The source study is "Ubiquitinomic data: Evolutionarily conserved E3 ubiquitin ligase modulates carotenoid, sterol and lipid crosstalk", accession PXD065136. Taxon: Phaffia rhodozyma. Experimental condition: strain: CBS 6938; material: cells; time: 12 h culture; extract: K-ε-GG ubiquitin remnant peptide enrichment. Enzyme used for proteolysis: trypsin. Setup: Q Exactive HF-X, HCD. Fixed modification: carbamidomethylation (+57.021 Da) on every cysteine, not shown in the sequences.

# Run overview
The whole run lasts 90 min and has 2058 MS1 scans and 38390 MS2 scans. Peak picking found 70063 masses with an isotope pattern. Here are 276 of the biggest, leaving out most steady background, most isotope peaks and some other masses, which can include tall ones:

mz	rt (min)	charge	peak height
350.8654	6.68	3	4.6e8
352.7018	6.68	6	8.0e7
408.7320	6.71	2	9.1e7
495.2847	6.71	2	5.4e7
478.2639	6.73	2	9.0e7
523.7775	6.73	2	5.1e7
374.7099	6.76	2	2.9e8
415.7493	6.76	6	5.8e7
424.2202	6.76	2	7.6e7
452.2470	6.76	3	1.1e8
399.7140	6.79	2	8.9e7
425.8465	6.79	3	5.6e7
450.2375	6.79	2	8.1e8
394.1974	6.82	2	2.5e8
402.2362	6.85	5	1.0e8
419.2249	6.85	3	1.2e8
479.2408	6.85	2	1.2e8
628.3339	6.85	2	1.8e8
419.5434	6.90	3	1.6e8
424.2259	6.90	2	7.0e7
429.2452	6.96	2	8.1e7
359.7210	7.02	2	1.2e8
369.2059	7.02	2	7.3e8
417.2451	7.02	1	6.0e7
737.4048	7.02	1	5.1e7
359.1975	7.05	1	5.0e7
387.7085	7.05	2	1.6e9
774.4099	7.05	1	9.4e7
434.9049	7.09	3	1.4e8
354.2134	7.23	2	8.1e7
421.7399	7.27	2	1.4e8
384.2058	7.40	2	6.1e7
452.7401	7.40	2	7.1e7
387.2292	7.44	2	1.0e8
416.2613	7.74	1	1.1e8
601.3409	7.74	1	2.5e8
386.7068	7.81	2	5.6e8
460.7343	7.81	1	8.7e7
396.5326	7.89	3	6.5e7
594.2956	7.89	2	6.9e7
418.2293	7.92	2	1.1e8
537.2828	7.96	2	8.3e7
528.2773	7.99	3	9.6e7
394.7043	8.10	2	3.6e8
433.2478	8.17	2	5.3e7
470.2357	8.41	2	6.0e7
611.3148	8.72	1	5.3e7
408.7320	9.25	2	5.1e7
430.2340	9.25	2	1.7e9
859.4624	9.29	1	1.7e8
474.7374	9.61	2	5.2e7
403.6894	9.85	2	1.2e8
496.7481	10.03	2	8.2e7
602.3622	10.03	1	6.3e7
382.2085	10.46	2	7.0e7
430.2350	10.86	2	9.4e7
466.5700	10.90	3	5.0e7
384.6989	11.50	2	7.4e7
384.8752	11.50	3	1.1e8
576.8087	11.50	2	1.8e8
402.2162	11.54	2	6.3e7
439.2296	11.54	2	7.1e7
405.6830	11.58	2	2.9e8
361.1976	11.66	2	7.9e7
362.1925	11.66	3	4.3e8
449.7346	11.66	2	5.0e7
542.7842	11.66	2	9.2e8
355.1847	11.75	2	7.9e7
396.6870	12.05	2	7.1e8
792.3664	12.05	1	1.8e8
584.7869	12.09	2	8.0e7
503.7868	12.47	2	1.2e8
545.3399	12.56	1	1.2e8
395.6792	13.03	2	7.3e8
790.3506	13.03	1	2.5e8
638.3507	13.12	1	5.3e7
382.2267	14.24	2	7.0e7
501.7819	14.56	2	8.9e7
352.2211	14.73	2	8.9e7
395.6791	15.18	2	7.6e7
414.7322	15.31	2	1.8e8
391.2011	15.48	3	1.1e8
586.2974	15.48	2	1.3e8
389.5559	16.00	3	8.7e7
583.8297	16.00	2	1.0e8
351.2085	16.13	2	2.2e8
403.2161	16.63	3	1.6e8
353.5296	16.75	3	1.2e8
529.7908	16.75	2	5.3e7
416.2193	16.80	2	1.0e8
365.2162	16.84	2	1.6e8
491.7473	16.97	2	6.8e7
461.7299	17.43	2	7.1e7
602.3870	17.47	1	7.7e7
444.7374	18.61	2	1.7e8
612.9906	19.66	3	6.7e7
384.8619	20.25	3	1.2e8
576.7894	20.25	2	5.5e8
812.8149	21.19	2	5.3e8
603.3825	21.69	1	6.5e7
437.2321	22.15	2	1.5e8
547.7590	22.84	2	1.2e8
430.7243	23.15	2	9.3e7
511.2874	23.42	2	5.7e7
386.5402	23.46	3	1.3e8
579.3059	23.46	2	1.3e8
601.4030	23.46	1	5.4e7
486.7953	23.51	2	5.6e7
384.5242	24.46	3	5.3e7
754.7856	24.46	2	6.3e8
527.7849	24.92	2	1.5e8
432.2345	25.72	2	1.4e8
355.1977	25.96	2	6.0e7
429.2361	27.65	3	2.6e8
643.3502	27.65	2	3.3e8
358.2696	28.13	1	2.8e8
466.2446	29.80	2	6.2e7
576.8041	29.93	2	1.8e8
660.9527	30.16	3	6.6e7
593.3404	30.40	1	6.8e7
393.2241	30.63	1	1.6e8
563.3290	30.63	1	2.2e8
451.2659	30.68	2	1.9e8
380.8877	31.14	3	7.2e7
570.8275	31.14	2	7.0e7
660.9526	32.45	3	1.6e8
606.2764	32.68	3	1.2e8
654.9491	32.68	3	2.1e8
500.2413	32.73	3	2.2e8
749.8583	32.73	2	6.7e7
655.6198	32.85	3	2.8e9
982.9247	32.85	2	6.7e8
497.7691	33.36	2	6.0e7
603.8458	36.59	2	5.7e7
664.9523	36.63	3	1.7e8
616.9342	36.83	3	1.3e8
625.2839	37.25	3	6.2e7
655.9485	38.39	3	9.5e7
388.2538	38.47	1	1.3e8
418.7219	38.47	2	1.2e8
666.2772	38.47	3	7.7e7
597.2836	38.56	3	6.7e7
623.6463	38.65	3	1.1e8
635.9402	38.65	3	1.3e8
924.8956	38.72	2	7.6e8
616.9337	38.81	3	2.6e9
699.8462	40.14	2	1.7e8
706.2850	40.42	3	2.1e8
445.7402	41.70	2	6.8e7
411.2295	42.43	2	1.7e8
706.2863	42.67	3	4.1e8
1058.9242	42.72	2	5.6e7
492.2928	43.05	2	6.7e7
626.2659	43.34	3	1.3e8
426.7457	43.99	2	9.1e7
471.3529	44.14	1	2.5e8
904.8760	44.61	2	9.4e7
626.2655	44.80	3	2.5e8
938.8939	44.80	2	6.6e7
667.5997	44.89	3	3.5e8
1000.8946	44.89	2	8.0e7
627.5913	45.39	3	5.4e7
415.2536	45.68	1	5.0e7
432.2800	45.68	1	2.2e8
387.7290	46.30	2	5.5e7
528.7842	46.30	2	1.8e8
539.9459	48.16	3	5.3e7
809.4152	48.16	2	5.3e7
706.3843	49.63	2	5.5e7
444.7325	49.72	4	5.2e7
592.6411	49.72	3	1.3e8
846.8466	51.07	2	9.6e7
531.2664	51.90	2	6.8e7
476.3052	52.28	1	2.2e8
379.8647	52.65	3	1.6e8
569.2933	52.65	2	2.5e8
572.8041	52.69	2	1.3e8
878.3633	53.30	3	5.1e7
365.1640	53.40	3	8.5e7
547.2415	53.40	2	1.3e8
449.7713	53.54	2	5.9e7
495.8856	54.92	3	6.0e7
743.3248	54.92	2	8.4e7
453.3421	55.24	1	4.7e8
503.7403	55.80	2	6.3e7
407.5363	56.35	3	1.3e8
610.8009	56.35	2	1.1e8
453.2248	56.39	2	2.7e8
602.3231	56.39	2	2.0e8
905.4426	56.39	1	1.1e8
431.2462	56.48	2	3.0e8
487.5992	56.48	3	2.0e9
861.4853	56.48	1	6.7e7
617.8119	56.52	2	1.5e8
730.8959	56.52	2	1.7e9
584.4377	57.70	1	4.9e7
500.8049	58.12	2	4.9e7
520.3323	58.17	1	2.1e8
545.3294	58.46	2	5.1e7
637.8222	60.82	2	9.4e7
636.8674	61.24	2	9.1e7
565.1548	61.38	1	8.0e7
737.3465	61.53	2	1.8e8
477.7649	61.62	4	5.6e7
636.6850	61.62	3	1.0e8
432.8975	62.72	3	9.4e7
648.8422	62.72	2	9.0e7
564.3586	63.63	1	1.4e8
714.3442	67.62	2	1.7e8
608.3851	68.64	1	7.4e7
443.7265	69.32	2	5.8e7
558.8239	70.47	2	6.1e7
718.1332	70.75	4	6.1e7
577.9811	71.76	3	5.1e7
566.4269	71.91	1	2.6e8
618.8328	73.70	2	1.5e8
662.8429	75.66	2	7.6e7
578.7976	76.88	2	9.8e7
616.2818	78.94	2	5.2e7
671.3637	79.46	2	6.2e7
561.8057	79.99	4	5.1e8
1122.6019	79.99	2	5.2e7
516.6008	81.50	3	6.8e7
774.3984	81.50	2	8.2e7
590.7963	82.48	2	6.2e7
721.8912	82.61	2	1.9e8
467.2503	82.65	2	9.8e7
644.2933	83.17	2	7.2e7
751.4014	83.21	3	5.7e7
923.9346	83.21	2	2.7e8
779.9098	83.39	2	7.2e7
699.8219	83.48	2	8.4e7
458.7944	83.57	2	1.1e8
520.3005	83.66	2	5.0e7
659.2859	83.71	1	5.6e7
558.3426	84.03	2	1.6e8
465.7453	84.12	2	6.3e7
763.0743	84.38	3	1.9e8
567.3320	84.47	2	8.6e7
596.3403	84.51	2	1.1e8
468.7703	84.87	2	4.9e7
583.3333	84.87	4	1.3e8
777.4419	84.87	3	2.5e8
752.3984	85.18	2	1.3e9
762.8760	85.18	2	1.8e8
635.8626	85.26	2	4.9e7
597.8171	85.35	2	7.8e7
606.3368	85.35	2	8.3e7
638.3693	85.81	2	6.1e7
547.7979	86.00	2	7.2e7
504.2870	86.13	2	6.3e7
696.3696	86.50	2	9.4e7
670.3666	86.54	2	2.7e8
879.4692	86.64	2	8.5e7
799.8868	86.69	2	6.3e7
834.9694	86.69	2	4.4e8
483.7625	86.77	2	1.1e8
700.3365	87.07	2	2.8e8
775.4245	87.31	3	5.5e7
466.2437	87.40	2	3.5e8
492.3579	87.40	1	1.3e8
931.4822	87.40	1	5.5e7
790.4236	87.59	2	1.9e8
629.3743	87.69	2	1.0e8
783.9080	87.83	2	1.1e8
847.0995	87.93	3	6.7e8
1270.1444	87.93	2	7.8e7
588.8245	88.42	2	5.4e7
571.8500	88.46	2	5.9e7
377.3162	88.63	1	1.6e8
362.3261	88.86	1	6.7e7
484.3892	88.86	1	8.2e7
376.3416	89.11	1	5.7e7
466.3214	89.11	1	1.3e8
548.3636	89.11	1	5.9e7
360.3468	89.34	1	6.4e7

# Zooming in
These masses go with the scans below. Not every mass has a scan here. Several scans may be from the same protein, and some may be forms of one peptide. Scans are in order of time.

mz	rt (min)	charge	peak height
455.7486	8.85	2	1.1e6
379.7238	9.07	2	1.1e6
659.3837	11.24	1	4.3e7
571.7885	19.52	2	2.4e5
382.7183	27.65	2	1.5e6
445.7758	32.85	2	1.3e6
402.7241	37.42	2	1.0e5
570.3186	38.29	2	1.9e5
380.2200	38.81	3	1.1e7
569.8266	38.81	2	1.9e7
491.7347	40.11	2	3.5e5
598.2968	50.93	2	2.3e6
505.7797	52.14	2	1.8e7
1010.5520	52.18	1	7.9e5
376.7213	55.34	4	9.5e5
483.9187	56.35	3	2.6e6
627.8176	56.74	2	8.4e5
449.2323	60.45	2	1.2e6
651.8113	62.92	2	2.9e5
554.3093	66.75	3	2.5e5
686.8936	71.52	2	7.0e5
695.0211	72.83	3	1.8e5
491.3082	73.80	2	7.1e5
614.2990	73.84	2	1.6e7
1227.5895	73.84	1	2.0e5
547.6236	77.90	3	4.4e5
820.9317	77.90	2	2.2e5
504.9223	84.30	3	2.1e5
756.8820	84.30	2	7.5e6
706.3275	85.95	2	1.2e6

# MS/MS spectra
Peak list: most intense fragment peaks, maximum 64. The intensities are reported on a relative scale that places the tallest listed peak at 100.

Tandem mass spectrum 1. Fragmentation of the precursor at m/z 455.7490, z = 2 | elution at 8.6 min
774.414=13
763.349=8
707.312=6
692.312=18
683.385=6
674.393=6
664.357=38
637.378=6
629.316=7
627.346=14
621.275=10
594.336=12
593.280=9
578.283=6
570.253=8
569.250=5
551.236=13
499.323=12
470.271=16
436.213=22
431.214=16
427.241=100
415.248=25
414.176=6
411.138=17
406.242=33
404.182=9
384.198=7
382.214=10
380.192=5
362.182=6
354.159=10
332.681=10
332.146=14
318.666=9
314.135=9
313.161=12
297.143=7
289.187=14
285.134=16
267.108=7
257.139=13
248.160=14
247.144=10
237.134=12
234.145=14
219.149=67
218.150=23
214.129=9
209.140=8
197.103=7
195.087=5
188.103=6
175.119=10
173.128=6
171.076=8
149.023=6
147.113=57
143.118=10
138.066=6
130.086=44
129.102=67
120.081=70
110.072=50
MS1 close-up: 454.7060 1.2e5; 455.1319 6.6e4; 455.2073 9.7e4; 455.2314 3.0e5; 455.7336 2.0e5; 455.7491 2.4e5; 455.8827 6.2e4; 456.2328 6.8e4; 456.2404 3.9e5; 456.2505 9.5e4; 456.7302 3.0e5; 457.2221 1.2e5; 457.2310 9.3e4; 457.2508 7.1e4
Suggested sequence: no peptide assigned

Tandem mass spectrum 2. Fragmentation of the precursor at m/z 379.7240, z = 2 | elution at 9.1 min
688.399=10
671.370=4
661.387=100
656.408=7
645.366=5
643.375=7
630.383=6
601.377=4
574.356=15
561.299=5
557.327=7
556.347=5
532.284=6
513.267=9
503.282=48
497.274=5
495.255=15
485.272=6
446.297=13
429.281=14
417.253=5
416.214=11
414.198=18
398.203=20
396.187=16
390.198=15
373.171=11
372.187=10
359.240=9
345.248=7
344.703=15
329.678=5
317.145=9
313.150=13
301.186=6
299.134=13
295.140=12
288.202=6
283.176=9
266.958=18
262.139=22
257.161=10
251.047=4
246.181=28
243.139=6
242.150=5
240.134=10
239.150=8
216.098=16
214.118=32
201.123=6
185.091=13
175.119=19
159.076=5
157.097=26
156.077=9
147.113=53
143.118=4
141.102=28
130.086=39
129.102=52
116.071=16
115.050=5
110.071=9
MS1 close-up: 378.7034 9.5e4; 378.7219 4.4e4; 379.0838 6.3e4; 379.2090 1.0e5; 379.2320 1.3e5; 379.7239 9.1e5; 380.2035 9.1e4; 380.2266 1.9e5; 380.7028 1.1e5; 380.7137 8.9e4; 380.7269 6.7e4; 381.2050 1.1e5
Suggested sequence: PSQTVVK
Est. probability: 0.99
Competing matches: none in contention
Source protein: UDP-glucose 6-dehydrogenase (A0A0F7SRR8, Phaffia rhodozyma)
Fragment ions: 129.102 y1-H2O, 130.086 y1-NH3, 147.113 y1, 157.097 a2, 185.091 b2, 201.123 int(TV), 216.098 int(SQ), 246.181 y2, 295.140 b3-H2O, 299.134 int(SQT-H2O), 313.150 b3, 317.145 int(SQT), 345.248 y3, 396.187 b4-H2O, 414.198 b4, 416.214 int(SQTV), 446.297 y4, 485.272 a5, 495.255 b5-H2O, 513.267 b5, 556.347 y5-H2O, 557.327 y5-NH3, 574.356 y5, 643.375 y6-H2O, 661.387 y6

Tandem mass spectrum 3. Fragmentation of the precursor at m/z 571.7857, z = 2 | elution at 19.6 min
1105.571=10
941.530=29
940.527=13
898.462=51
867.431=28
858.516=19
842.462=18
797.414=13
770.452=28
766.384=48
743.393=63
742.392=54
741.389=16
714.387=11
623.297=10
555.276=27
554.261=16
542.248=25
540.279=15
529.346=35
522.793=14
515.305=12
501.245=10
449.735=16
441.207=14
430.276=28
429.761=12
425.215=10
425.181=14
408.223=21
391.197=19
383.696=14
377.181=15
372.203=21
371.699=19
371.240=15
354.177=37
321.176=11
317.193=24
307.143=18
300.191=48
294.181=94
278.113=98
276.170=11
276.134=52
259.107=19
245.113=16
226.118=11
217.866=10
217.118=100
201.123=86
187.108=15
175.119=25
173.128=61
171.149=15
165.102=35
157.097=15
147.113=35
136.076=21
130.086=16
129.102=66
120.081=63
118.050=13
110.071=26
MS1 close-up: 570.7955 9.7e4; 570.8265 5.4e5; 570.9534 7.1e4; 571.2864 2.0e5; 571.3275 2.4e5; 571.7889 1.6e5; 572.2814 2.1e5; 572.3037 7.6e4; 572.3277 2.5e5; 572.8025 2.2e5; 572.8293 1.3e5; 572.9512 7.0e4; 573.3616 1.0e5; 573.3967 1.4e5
Suggested sequence: unassigned

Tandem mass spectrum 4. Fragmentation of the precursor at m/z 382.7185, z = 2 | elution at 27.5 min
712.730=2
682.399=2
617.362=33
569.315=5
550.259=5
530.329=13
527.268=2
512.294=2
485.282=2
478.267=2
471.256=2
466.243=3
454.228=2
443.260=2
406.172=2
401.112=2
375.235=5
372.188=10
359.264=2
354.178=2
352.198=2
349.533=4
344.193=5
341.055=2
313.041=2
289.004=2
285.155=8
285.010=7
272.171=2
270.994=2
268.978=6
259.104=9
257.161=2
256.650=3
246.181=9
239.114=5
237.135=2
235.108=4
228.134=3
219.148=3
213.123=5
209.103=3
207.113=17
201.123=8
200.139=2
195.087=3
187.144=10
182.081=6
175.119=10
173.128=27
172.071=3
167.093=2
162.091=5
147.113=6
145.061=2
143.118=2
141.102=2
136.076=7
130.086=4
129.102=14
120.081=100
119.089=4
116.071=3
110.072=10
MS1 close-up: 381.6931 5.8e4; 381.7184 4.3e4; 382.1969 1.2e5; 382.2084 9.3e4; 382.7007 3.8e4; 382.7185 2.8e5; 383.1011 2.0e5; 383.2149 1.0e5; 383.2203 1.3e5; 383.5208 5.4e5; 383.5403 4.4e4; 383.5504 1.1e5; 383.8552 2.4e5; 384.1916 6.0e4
Suggested sequence: FSGNIVK
Est. probability: 0.98
Competing matches: none in contention
Source protein: UDP-glucose 6-dehydrogenase (A0A0F7SRR8, Phaffia rhodozyma)
Fragment ions: 120.081 F immonium, 129.102 y1-H2O, 130.086 y1-NH3, 145.061 int(SG), 147.113 y1, 172.071 int(GN), 200.139 int(NI-CO), 207.113 a2, 228.134 int(NI), 235.108 b2, 246.181 y2, 259.104 int(SGN), 285.155 int(GNI), 359.264 y3, 372.188 int(SGNI), 406.172 b4, 530.329 y5, 617.362 y6

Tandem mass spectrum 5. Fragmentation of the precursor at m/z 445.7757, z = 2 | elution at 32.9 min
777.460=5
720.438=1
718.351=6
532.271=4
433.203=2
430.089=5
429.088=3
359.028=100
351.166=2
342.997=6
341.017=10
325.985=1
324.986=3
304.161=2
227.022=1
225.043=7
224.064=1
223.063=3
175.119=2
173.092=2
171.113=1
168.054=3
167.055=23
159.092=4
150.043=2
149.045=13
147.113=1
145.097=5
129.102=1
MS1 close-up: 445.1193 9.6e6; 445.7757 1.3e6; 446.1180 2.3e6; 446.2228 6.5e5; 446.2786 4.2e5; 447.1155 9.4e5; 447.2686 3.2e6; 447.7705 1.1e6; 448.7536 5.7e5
Suggested sequence: IGAK(gg)FLK
Est. probability: 0.65
Competing matches: LGALNKFK, probability 0.25
Source protein: UDP-glucose 6-dehydrogenase (A0A0F7SRR8, Phaffia rhodozyma), if the peptide is right
Fragment ions under the best match: 129.102 y1-H2O, 147.113 y1, 171.113 b2, 720.438 y5, 777.460 y6

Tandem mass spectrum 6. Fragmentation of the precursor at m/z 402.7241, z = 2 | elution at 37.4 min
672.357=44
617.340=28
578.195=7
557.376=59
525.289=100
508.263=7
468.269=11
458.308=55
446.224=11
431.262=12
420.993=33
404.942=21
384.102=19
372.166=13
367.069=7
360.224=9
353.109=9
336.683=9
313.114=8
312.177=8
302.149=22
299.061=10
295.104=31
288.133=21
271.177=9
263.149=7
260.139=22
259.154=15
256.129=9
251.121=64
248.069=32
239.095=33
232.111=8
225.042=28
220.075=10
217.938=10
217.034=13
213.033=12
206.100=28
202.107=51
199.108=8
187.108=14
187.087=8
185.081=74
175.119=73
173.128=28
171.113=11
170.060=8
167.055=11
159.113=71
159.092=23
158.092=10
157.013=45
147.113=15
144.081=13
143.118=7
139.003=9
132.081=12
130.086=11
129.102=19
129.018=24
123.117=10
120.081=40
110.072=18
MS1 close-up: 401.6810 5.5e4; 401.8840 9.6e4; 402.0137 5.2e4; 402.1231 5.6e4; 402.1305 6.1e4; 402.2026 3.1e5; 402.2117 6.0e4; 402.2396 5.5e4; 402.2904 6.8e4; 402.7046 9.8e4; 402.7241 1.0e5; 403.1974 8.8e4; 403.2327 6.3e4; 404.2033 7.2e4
Suggested sequence: SCVGLLR
Est. probability: 0.50
Competing matches: none in contention
Source protein: Nucleus protein (A0A0F7SQJ2, Phaffia rhodozyma), if the peptide is right
Fragment ions: 158.092 y1-NH3, 175.119 y1, 220.075 a2, 248.069 b2, 271.177 y2-NH3, 458.308 y4, 557.376 y5

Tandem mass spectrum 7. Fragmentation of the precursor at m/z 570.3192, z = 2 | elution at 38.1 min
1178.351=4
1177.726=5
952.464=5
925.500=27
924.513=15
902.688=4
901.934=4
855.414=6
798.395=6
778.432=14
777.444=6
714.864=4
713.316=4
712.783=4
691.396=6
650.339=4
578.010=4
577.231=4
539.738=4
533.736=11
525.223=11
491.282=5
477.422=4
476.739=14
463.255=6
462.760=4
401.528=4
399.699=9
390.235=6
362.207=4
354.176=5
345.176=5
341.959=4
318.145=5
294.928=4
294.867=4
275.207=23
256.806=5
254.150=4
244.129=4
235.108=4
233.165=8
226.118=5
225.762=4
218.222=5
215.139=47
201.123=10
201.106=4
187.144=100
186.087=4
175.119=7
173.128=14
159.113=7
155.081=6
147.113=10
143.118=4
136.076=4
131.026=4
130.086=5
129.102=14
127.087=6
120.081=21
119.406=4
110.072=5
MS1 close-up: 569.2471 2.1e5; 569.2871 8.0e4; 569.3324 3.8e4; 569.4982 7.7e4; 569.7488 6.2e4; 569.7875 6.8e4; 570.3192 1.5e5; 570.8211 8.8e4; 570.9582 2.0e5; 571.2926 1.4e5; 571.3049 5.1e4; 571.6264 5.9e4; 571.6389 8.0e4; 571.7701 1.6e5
Suggested sequence: TLFSTVTN(deam)KK
Est. probability: 0.99
Competing matches: none in contention
Source protein: UDP-glucose 6-dehydrogenase (A0A0F7SRR8, Phaffia rhodozyma)
Fragment ions: 120.081 F immonium, 129.102 y1-H2O, 130.086 y1-NH3, 147.113 y1, 173.128 int(TV-CO), 187.144 a2, 201.123 int(TV), 215.139 b2, 235.108 int(FS), 244.129 int(N(deam)K), 275.207 y2, 345.176 int(TN(deam)K), 362.207 b3, 390.235 y3, 463.255 y8 2+, 491.282 y4, 691.396 y6, 778.432 y7, 925.500 y8

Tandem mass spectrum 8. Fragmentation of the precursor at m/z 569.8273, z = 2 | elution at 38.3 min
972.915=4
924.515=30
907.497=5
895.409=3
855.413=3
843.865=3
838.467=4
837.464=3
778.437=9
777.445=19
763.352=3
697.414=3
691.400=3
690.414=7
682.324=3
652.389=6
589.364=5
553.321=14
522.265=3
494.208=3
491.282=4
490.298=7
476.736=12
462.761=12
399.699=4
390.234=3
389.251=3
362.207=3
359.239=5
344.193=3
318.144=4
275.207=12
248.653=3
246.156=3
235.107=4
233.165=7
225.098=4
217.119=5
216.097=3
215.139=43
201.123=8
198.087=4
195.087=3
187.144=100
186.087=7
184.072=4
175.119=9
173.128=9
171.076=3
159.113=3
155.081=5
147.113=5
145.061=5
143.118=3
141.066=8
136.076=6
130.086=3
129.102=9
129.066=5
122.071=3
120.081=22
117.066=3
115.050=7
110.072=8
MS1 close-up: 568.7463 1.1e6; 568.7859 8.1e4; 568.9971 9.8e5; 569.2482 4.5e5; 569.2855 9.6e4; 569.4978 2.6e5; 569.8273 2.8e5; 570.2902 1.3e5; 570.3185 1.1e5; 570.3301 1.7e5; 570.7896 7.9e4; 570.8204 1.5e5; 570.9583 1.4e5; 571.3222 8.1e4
Against scan 7, this peptide measures about 0.98 Da lighter. The peaks in common include that scan's b2, b3, y1 and y2. Moved by the same mass: scan 7's y3 to 389.251, y4 to 490.298, y6 to 690.414, y7 to 777.445, y8 to 924.515.
Suggested sequence: TLFSTVTNKK
Est. probability: 0.99
Competing matches: none in contention
Source protein: UDP-glucose 6-dehydrogenase (A0A0F7SRR8, Phaffia rhodozyma)
Fragment ions: 120.081 F immonium, 129.102 y1-H2O, 130.086 y1-NH3, 147.113 y1, 173.128 int(TV-CO), 187.144 a2, 198.087 int(TN-H2O), 201.123 int(TV), 215.139 b2, 216.097 int(TN), 235.107 int(FS), 275.207 y2, 344.193 b3-H2O, 362.207 b3, 389.251 y3, 462.761 y8 2+, 490.298 y4, 589.364 y5, 690.414 y6, 777.445 y7, 924.515 y8

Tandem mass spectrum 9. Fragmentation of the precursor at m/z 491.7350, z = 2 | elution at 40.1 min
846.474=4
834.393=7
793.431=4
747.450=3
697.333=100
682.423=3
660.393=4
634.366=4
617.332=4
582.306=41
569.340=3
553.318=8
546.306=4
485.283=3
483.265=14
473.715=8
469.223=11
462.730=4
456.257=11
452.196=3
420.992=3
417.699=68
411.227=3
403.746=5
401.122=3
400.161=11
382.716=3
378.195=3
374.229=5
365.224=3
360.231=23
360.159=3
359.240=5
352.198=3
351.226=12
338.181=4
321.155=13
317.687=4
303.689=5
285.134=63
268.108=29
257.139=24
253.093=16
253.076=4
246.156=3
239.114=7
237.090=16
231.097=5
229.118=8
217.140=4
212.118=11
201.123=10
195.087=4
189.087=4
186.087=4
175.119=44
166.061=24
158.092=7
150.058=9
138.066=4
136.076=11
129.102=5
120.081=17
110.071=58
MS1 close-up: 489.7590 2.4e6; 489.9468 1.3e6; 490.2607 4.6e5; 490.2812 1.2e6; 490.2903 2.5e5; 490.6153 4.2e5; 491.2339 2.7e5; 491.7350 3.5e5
Suggested sequence: FHDLMYR isolated at M+1
Est. probability: 0.99
Competing matches: none in contention
Source protein: Extracellular metalloproteinase (A0A0F7SER1, Phaffia rhodozyma)
Fragment ions: 110.071 H immonium, 120.081 F immonium, 136.076 Y immonium, 158.092 y1-NH3, 175.119 y1, 201.123 int(DL-CO), 229.118 int(DL), 253.093 int(HD), 257.139 a2, 285.134 b2, 321.155 y2-NH3, 338.181 y2, 360.159 int(DLM), 400.161 b3, 417.699 y6 2+, 452.196 y3-NH3, 469.223 y3, 582.306 y4, 697.333 y5, 834.393 y6

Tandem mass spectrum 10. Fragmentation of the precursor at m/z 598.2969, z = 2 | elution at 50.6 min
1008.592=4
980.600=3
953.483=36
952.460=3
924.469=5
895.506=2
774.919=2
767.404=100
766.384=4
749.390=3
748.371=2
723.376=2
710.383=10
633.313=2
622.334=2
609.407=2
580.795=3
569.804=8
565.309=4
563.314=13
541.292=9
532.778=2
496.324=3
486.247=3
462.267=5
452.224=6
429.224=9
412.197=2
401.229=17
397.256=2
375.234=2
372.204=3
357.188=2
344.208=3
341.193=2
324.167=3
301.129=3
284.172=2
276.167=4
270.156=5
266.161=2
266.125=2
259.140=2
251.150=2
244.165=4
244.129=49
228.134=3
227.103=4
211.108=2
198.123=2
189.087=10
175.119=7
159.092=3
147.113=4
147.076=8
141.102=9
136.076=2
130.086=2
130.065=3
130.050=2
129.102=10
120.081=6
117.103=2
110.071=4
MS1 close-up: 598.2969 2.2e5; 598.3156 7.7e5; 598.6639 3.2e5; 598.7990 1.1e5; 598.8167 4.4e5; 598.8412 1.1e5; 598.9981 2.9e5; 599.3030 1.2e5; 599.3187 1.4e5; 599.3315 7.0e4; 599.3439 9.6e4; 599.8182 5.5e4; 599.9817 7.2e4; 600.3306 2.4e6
Suggested sequence: SVHQIGSGWPQ
Est. probability: 0.99
Competing matches: none in contention
Source protein: UDP-glucose 6-dehydrogenase (A0A0F7SRR8, Phaffia rhodozyma)
Fragment ions: 110.071 H immonium, 130.050 y1-NH3, 147.076 y1, 159.092 W immonium, 227.103 y2-NH3, 244.129 y2, 324.167 b3, 412.197 y3-H2O, 452.224 b4, 565.309 b5, 622.334 b6, 748.371 b8-H2O, 766.384 b8, 924.469 a9, 952.460 b9

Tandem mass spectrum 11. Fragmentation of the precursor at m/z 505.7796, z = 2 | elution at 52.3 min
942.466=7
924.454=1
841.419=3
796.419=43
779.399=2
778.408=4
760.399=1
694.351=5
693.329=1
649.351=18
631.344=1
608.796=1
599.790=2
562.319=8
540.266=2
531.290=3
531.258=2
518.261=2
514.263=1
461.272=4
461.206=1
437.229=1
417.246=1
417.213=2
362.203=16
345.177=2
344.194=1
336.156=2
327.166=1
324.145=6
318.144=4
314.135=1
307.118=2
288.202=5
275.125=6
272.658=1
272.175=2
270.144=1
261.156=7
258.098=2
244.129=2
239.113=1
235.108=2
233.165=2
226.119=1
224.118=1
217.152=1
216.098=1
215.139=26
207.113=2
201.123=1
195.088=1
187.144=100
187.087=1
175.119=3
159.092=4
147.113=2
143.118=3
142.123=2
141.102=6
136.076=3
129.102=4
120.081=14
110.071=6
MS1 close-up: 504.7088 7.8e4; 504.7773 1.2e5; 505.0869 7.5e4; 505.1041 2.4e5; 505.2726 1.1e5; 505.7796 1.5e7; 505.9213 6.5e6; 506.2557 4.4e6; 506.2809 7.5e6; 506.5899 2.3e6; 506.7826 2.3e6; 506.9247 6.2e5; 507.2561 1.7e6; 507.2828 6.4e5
Against scan 8, this peptide measures about 128.10 Da lighter. Shared peaks include that scan's b2, b3 and y1. Moved by the same mass: that scan's y3 to 261.156 (y2 here), y5 to 461.272 (y4 here), y6 to 562.319 (y5 here), y8 to 796.419 (y7 here).
Suggested sequence: TLFSTVTNK
Est. probability: 0.99
Competing matches: none in contention
Source protein: UDP-glucose 6-dehydrogenase (A0A0F7SRR8, Phaffia rhodozyma)
Fragment ions: 120.081 F immonium, 129.102 y1-H2O, 147.113 y1, 187.144 a2, 201.123 int(TV), 207.113 int(FS-CO), 215.139 b2, 216.098 int(TN), 235.108 int(FS), 244.129 y2-NH3, 261.156 y2, 272.658 y5-H2O 2+, 318.144 int(FST-H2O), 336.156 int(FST), 344.194 b3-H2O, 345.177 y3-NH3, 362.203 b3, 461.272 y4, 562.319 y5, 631.344 b6-H2O, 649.351 b6, 778.408 y7-H2O, 779.399 y7-NH3, 796.419 y7

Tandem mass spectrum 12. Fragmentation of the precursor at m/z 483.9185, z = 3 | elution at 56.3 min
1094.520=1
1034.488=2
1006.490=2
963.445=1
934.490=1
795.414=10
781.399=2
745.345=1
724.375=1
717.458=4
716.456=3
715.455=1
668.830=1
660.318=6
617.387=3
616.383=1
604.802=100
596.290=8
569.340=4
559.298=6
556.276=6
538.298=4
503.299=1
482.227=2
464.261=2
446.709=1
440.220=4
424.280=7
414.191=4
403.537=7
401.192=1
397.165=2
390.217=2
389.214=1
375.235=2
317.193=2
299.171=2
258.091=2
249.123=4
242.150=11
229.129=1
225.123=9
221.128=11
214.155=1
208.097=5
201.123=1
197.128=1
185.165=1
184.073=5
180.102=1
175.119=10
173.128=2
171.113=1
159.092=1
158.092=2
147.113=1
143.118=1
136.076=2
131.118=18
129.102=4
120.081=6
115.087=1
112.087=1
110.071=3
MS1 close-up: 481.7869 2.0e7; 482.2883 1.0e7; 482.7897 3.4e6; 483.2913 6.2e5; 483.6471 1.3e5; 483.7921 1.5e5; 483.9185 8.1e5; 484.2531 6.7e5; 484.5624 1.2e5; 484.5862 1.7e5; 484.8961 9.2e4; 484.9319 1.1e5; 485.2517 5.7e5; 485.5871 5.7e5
Suggested sequence: LQPCRPSFFAAR
Est. probability: 0.99
Competing matches: none in contention
Source protein: Extracellular metalloproteinase (A0A0F7SER1, Phaffia rhodozyma)
Fragment ions: 112.087 R-NH3 immonium, 120.081 F immonium, 158.092 y1-NH3, 175.119 y1, 214.155 a2, 225.123 b2-NH3, 229.129 y2-NH3, 242.150 b2, 258.091 int(PC), 317.193 y3, 403.537 y10 3+, 414.191 int(PCR), 464.261 y4, 556.276 y9 2+, 596.290 y10-NH3 2+, 604.802 y10 2+, 660.318 y11-NH3 2+, 668.830 y11 2+, 745.345 int(PCRPSF), 795.414 y7, 934.490 y8-NH3, 1094.520 y9-NH3

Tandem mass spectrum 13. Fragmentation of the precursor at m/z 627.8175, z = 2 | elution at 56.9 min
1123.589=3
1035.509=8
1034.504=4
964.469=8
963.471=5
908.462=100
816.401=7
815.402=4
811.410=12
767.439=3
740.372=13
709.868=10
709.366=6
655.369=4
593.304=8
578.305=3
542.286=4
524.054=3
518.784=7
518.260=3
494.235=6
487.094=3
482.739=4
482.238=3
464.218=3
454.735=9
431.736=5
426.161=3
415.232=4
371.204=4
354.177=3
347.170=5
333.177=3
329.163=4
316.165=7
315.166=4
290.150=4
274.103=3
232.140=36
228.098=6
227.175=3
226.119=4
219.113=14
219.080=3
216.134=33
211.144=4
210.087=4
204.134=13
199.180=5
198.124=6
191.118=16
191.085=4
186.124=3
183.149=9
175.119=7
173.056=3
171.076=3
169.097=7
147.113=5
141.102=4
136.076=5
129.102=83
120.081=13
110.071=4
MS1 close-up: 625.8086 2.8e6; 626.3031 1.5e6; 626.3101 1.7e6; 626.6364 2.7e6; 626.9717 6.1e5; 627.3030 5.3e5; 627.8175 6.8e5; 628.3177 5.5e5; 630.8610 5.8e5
Suggested sequence: MSKPAFVFDGR
Est. probability: 0.99
Competing matches: none in contention
Source protein: UDP-glucose 6-dehydrogenase (A0A0F7SRR8, Phaffia rhodozyma)
Fragment ions: 120.081 F immonium, 175.119 y1, 191.085 a2, 219.080 b2, 232.140 y2, 316.165 int(PAF), 329.163 b3-H2O, 347.170 b3, 415.232 int(PAFV), 454.735 b8 2+, 494.235 y4, 518.784 y9 2+, 593.304 y5, 740.372 y6, 811.410 y7, 908.462 b8, 1123.589 y10

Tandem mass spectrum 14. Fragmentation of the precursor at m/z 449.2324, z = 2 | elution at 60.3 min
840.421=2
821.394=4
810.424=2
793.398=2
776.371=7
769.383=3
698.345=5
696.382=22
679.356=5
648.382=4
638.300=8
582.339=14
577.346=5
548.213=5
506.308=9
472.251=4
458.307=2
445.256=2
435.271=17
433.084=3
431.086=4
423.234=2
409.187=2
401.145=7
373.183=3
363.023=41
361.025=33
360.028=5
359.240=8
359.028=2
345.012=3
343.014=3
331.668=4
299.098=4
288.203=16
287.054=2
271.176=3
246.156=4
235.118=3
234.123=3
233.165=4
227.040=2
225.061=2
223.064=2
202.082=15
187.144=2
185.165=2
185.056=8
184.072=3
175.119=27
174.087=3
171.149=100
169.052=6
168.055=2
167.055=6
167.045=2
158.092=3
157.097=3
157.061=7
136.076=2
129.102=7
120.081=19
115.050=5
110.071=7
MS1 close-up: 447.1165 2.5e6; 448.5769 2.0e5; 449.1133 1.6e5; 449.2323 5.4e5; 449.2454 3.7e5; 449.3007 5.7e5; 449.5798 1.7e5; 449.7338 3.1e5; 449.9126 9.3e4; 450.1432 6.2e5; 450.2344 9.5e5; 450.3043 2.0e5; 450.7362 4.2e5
Suggested sequence: SNNFFLR
Est. probability: 0.99
Competing matches: none in contention
Source protein: ATP-dependent DNA helicase (A0A0F7SSC4, Phaffia rhodozyma)
Fragment ions: 120.081 F immonium, 158.092 y1-NH3, 174.087 a2, 175.119 y1, 184.072 b2-H2O, 185.056 b2-NH3, 202.082 b2, 271.176 y2-NH3, 288.203 y2, 299.098 b3-NH3, 409.187 int(NFF), 435.271 y3, 582.339 y4, 679.356 y5-NH3, 696.382 y5, 793.398 y6-NH3, 810.424 y6

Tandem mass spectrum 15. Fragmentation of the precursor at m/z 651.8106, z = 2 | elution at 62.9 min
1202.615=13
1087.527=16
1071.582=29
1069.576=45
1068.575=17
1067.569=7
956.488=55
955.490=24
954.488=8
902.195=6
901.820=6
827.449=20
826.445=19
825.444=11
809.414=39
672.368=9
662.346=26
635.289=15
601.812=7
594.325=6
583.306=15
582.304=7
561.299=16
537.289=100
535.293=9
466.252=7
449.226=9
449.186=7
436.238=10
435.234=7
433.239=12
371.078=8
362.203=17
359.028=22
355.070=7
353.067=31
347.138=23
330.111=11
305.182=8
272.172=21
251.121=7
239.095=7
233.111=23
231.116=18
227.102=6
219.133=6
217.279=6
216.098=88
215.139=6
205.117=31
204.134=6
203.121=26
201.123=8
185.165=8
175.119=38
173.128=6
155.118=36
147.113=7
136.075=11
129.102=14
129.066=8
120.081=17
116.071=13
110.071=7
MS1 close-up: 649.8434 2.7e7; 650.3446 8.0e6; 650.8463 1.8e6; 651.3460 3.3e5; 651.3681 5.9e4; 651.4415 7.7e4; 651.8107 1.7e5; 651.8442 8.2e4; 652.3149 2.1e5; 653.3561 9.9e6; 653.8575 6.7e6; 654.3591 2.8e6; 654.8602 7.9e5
Suggested sequence: TNMFFTGAAGTGK
Est. probability: 0.99
Competing matches: none in contention
Source protein: a variant or close relative of ATP-dependent DNA helicase (A0A0F7SSC4, Phaffia rhodozyma)
Fragment ions: 120.081 F immonium, 129.102 y1-H2O, 147.113 y1, 204.134 y2, 216.098 b2, 305.182 y3, 330.111 b3-NH3, 347.138 b3, 362.203 y4, 433.239 y5, 561.299 y7, 662.346 y8, 809.414 y9, 956.488 y10, 1087.527 y11

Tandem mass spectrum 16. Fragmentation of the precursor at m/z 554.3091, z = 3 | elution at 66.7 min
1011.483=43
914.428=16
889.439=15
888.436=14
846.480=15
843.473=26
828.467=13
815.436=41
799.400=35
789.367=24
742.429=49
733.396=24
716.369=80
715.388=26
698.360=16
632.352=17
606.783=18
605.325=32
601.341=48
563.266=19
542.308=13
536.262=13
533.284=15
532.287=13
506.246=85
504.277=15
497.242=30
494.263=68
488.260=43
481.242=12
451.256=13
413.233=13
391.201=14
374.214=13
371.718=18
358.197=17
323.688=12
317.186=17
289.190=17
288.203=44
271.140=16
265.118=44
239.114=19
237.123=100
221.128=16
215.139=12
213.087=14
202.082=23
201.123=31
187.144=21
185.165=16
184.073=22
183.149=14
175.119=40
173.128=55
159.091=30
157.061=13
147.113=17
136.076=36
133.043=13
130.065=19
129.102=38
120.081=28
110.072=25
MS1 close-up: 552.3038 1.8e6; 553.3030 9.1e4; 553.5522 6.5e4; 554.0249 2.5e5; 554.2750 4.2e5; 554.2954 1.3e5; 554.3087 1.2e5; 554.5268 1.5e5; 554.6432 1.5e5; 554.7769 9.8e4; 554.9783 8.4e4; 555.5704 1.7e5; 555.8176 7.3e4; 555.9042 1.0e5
Suggested sequence: APHVQVTIVDLNQAR
Est. probability: 0.99
Competing matches: none in contention
Source protein: UDP-glucose 6-dehydrogenase (A0A0F7SRR8, Phaffia rhodozyma)
Fragment ions: 110.072 H immonium, 175.119 y1, 358.197 b7-H2O 2+, 374.214 y3, 488.260 y4, 533.284 b5, 601.341 y5, 632.352 b6, 698.360 y6-H2O, 715.388 b7-H2O, 716.369 y6, 733.396 b7, 815.436 y7, 828.467 b8-H2O, 846.480 b8

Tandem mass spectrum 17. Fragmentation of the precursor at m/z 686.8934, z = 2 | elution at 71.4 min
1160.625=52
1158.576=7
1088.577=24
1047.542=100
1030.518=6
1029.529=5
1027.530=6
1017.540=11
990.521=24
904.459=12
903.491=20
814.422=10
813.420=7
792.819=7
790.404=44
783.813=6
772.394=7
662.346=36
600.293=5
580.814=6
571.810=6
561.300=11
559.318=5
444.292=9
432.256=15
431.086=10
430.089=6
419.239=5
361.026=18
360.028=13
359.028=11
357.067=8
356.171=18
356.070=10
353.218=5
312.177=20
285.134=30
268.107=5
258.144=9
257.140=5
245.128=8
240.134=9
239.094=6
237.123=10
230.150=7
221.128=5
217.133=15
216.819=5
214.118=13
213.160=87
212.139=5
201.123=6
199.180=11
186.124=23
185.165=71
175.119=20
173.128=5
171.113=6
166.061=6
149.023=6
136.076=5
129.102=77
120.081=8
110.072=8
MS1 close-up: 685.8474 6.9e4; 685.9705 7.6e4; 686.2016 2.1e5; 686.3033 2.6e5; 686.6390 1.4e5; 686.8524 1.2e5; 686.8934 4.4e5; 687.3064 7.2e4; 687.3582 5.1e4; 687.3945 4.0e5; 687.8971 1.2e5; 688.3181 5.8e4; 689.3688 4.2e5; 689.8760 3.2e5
Suggested sequence: VLIGSLQTESGLR
Est. probability: 0.99
Competing matches: none in contention
Source protein: UDP-glucose 6-dehydrogenase (A0A0F7SRR8, Phaffia rhodozyma)
Fragment ions: 171.113 int(IG), 173.128 int(SL-CO), 175.119 y1, 185.165 a2, 201.123 int(SL), 213.160 b2, 240.134 int(IGS-H2O), 258.144 int(IGS), 432.256 y4, 561.300 y5, 571.810 y11-H2O 2+, 580.814 y11 2+, 662.346 y6, 772.394 y7-H2O, 790.404 y7, 903.491 y8, 990.521 y9, 1029.529 y10-H2O, 1030.518 y10-NH3, 1047.542 y10, 1160.625 y11

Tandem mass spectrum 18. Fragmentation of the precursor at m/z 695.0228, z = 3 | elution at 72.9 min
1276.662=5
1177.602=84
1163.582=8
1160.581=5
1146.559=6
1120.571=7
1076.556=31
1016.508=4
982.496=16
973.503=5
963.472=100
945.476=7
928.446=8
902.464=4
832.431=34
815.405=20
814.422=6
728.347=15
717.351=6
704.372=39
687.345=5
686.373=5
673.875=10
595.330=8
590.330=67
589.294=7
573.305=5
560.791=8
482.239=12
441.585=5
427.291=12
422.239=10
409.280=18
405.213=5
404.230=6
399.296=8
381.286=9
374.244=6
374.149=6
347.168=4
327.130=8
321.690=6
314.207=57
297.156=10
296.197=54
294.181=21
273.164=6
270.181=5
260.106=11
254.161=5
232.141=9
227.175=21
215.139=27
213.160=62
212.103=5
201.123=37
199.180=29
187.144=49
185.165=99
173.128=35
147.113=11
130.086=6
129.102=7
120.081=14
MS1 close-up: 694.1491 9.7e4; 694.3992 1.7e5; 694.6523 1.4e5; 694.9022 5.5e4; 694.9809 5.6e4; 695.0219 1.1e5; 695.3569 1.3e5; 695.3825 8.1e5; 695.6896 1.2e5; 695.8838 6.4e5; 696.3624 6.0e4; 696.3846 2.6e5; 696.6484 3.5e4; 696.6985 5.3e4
Suggested sequence: TVIISNPNDFPDVVNHSSK
Est. probability: 0.90
Competing matches: none in contention
Source protein: Gtp-binding protein lepa (A0A0F7SUZ2, Phaffia rhodozyma)
Fragment ions: 120.081 F immonium, 129.102 y1-H2O, 130.086 y1-NH3, 147.113 y1, 173.128 a2, 201.123 b2, 296.197 b3-H2O, 314.207 b3, 327.130 int(PND), 399.296 a4, 409.280 b4-H2O, 427.291 b4, 728.347 y13 2+, 982.496 y9
Further peaks fit a co-eluting peptide: IVTIMQNPAQFK (2+), giving 213.160 b2, 294.181 y2, 422.239 y3, 590.330 y5, 704.372 y6, 832.431 y7, 963.472 y8, 1076.556 y9, 1177.602 y10

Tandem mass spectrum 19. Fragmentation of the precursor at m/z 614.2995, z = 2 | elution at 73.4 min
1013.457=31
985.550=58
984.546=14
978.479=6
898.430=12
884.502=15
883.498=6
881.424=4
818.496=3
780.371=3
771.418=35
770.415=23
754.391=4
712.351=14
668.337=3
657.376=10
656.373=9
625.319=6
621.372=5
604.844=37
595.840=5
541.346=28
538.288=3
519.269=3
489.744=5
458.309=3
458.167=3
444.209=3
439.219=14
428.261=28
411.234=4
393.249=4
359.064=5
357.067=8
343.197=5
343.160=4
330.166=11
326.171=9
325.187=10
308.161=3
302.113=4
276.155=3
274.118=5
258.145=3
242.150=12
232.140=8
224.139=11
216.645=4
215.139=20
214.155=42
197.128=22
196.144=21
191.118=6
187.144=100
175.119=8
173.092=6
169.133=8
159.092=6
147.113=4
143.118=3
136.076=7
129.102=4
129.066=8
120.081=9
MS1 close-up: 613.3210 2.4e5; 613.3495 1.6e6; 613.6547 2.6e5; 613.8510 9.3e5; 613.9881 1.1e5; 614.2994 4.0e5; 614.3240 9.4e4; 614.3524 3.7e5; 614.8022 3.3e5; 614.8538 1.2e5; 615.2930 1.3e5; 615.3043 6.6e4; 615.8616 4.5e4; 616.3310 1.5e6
Suggested sequence: TLDWSSVYEK
Est. probability: 0.99
Competing matches: none in contention
Source protein: UDP-glucose 6-dehydrogenase (A0A0F7SRR8, Phaffia rhodozyma)
Fragment ions: 129.102 y1-H2O, 136.076 Y immonium, 147.113 y1, 159.092 W immonium, 187.144 a2, 197.128 b2-H2O, 215.139 b2, 258.145 y2-H2O, 276.155 y2, 330.166 b3, 439.219 y3, 538.288 y4, 625.319 y5, 712.351 y6, 898.430 y7, 1013.457 y8

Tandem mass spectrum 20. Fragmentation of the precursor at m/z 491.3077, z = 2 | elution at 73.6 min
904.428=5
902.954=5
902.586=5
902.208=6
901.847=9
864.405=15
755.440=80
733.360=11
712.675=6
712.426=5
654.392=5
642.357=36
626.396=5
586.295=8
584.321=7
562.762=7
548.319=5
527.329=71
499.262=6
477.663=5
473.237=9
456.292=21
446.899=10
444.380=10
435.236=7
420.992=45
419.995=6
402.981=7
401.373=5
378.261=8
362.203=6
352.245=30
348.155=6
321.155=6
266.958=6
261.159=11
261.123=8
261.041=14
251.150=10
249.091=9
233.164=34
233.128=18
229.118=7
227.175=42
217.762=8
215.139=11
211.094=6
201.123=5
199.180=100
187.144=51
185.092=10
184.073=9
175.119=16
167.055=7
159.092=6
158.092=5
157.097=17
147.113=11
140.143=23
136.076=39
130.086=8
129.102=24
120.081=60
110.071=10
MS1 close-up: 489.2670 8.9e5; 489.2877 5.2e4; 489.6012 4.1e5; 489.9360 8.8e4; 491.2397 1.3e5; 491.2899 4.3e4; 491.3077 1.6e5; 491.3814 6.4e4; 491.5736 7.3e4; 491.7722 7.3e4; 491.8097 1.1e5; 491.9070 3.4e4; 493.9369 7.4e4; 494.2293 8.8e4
Suggested sequence: LILDAPALR
Est. probability: 0.99
Competing matches: none in contention
Source protein: UDP-glucose 6-dehydrogenase (A0A0F7SRR8, Phaffia rhodozyma)
Fragment ions: 158.092 y1-NH3, 175.119 y1, 199.180 a2, 227.175 b2, 456.292 y4, 527.329 y5, 642.357 y6, 755.440 y7
Further peaks fit a co-eluting peptide: LFSPYMFSHTNK (3+), giving 147.113 y1, 261.159 b2, 362.203 y3, 499.262 y4, 586.295 y5, 733.360 y6, 864.405 y7

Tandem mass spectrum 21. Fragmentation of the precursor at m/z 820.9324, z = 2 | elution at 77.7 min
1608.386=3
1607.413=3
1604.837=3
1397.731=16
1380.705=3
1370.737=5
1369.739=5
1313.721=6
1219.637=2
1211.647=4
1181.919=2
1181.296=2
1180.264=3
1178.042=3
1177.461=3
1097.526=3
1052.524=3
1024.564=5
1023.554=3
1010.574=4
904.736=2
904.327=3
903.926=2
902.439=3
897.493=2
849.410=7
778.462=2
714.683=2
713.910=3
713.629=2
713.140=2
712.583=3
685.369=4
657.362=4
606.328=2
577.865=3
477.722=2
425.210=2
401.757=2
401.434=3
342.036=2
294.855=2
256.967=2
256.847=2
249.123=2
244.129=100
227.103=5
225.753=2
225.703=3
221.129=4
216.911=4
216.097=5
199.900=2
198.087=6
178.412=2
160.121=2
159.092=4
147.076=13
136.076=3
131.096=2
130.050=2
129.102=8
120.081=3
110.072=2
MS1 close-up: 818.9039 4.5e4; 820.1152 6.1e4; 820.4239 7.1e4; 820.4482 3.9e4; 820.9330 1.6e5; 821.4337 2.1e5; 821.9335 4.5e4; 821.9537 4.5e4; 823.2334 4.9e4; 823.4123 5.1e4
Compared with scan 10, this peptide measures about 445.27 Da heavier. Recurring here: scan 10's y1 and y2. Shifted by that mass: scan 10's b4 to 897.493 (b8 here), b5 to 1010.574 (b9 here), b8 to 1211.647 (b12 here), b9 to 1397.731 (b13 here).
Suggested sequence: KIGFSVHQIGSGWPQ
Est. probability: 0.90
Competing matches: none in contention
Source protein: UDP-glucose 6-dehydrogenase (A0A0F7SRR8, Phaffia rhodozyma)
Fragment ions: 110.072 H immonium, 120.081 F immonium, 130.050 y1-NH3, 147.076 y1, 159.092 W immonium, 227.103 y2-NH3, 244.129 y2, 606.328 b12 2+, 897.493 b8, 1010.574 b9, 1211.647 b12, 1369.739 a13, 1370.737 a13 isotope, 1380.705 b13-NH3, 1397.731 b13

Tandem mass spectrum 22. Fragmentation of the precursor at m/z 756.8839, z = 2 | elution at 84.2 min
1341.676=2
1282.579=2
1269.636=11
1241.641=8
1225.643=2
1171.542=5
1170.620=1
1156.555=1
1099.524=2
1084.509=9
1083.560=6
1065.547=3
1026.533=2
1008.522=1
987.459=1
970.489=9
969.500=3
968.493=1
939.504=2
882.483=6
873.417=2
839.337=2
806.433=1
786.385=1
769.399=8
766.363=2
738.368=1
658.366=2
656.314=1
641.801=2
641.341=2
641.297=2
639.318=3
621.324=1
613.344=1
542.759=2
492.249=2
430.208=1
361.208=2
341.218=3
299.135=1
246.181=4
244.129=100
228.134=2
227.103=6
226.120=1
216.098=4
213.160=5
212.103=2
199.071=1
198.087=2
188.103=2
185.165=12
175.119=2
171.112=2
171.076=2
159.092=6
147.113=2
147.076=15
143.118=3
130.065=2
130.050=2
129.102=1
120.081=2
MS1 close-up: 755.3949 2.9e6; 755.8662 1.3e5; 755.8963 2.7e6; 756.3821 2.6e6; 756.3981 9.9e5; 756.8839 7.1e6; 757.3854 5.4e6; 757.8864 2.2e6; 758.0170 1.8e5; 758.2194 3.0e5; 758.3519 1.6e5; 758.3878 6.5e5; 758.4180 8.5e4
Against scan 21, the neutral mass is about 128.10 Da lighter. Shared peaks include scan 21's y1 and y2. Moved by the same mass: that scan's b8 to 769.399 (b7 here), b9 to 882.483 (b8 here), b12 to 1083.560 (b11 here), b13 to 1269.636 (b12 here).
Suggested sequence: IGFSVHQIGSGWPQ
Est. probability: 0.98
Competing matches: none in contention
Source protein: UDP-glucose 6-dehydrogenase (A0A0F7SRR8, Phaffia rhodozyma)
Fragment ions: 120.081 F immonium, 130.050 y1-NH3, 143.118 a2, 147.076 y1, 159.092 W immonium, 171.112 b2, 226.120 y2-H2O, 227.103 y2-NH3, 244.129 y2, 430.208 y3, 613.344 a6, 641.341 b6, 769.399 b7, 882.483 b8, 939.504 b9, 1008.522 b10-H2O, 1026.533 b10, 1065.547 b11-H2O, 1083.560 b11, 1241.641 a12, 1269.636 b12

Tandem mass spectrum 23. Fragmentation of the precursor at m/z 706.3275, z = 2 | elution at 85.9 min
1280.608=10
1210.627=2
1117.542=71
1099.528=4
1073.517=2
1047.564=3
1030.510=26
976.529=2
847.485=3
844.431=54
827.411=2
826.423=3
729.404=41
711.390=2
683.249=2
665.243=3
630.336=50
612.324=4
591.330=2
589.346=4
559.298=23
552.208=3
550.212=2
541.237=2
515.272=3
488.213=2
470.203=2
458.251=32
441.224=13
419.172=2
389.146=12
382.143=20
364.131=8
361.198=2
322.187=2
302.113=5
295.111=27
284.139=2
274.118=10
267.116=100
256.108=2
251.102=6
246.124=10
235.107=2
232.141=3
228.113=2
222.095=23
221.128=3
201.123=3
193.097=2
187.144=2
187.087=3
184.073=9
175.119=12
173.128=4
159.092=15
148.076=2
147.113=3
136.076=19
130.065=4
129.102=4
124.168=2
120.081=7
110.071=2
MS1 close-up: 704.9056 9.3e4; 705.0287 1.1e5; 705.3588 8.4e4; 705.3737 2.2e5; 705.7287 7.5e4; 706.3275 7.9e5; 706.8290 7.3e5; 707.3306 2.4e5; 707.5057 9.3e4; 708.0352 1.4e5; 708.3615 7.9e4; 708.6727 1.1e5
Suggested sequence: MYSWDVATPWR
Est. probability: 0.99
Competing matches: none in contention
Source protein: Extracellular metalloproteinase (A0A0F7SER1, Phaffia rhodozyma)
Fragment ions: 136.076 Y immonium, 159.092 W immonium, 175.119 y1, 246.124 int(SW-CO), 251.102 int(YS), 256.108 int(SW-H2O), 267.116 a2, 274.118 int(SW), 284.139 int(PW), 295.111 b2, 302.113 int(WD), 361.198 y2, 364.131 b3-H2O, 382.143 b3, 389.146 int(SWD), 441.224 y3-NH3, 458.251 y3, 488.213 int(SWDV), 550.212 b4-H2O, 552.208 int(YSWD), 559.298 y4, 612.324 y5-H2O, 630.336 y5, 665.243 b5-H2O, 683.249 b5, 711.390 y6-H2O, 729.404 y6, 826.423 y7-H2O, 827.411 y7-NH3, 844.431 y7, 1030.510 y8, 1099.528 y9-H2O, 1117.542 y9, 1280.608 y10

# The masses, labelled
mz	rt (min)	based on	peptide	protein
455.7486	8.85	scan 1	unknown	-
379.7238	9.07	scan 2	PSQTVVK	UDP-glucose 6-dehydrogenase (A0A0F7SRR8)
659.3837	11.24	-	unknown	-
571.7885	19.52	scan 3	unknown	-
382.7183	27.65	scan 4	FSGNIVK	UDP-glucose 6-dehydrogenase (A0A0F7SRR8)
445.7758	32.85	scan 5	IGAK(gg)FLK (uncertain)	UDP-glucose 6-dehydrogenase (A0A0F7SRR8), if the peptide is right
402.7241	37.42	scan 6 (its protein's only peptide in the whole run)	SCVGLLR (only a guess)	Nucleus protein (A0A0F7SQJ2), if the peptide is right (rests on one peptide)
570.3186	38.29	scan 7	TLFSTVTN(deam)KK	UDP-glucose 6-dehydrogenase (A0A0F7SRR8)
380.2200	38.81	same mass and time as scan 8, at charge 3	TLFSTVTNKK	UDP-glucose 6-dehydrogenase (A0A0F7SRR8)
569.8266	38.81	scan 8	TLFSTVTNKK	UDP-glucose 6-dehydrogenase (A0A0F7SRR8)
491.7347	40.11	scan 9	FHDLMYR isolated at M+1	Extracellular metalloproteinase (A0A0F7SER1)
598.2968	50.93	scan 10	SVHQIGSGWPQ	UDP-glucose 6-dehydrogenase (A0A0F7SRR8)
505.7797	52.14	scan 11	TLFSTVTNK	UDP-glucose 6-dehydrogenase (A0A0F7SRR8)
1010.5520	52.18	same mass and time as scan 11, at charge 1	TLFSTVTNK	UDP-glucose 6-dehydrogenase (A0A0F7SRR8)
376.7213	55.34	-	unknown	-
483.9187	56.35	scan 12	LQPCRPSFFAAR	Extracellular metalloproteinase (A0A0F7SER1)
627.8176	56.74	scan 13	MSKPAFVFDGR	UDP-glucose 6-dehydrogenase (A0A0F7SRR8)
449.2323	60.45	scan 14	SNNFFLR	ATP-dependent DNA helicase (A0A0F7SSC4)
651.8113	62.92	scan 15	TNMFFTGAAGTGK	a variant or close relative of ATP-dependent DNA helicase (A0A0F7SSC4)
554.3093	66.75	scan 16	APHVQVTIVDLNQAR	UDP-glucose 6-dehydrogenase (A0A0F7SRR8)
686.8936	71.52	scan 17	VLIGSLQTESGLR	UDP-glucose 6-dehydrogenase (A0A0F7SRR8)
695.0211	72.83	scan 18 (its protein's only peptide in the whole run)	TVIISNPNDFPDVVNHSSK	Gtp-binding protein lepa (A0A0F7SUZ2) (rests on one peptide)
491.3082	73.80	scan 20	LILDAPALR	UDP-glucose 6-dehydrogenase (A0A0F7SRR8)
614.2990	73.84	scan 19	TLDWSSVYEK	UDP-glucose 6-dehydrogenase (A0A0F7SRR8)
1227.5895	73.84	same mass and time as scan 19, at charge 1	TLDWSSVYEK	UDP-glucose 6-dehydrogenase (A0A0F7SRR8)
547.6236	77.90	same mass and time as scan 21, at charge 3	KIGFSVHQIGSGWPQ	UDP-glucose 6-dehydrogenase (A0A0F7SRR8)
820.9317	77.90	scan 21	KIGFSVHQIGSGWPQ	UDP-glucose 6-dehydrogenase (A0A0F7SRR8)
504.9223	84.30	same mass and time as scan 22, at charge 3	IGFSVHQIGSGWPQ	UDP-glucose 6-dehydrogenase (A0A0F7SRR8)
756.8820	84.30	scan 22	IGFSVHQIGSGWPQ	UDP-glucose 6-dehydrogenase (A0A0F7SRR8)
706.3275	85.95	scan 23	MYSWDVATPWR	Extracellular metalloproteinase (A0A0F7SER1)

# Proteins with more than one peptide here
- Scans 2, 4, 7, 8, 10, 11, 13, 16, 17, 19, 20, 21 and 22: 12 peptides of UDP-glucose 6-dehydrogenase (A0A0F7SRR8, Phaffia rhodozyma). These scans cover residues 2-8, 30-44, 183-195, 319-335 and 426-470 of its 470 residues. Scan 5 may belong here too.
- Scans 9, 12 and 23: 3 peptides of Extracellular metalloproteinase (A0A0F7SER1, Phaffia rhodozyma). These scans cover residues 531-537, 590-600 and 783-794 of its 857 residues.
- Scans 14 and 15: 2 peptides of ATP-dependent DNA helicase (A0A0F7SSC4, Phaffia rhodozyma) or of its close relatives.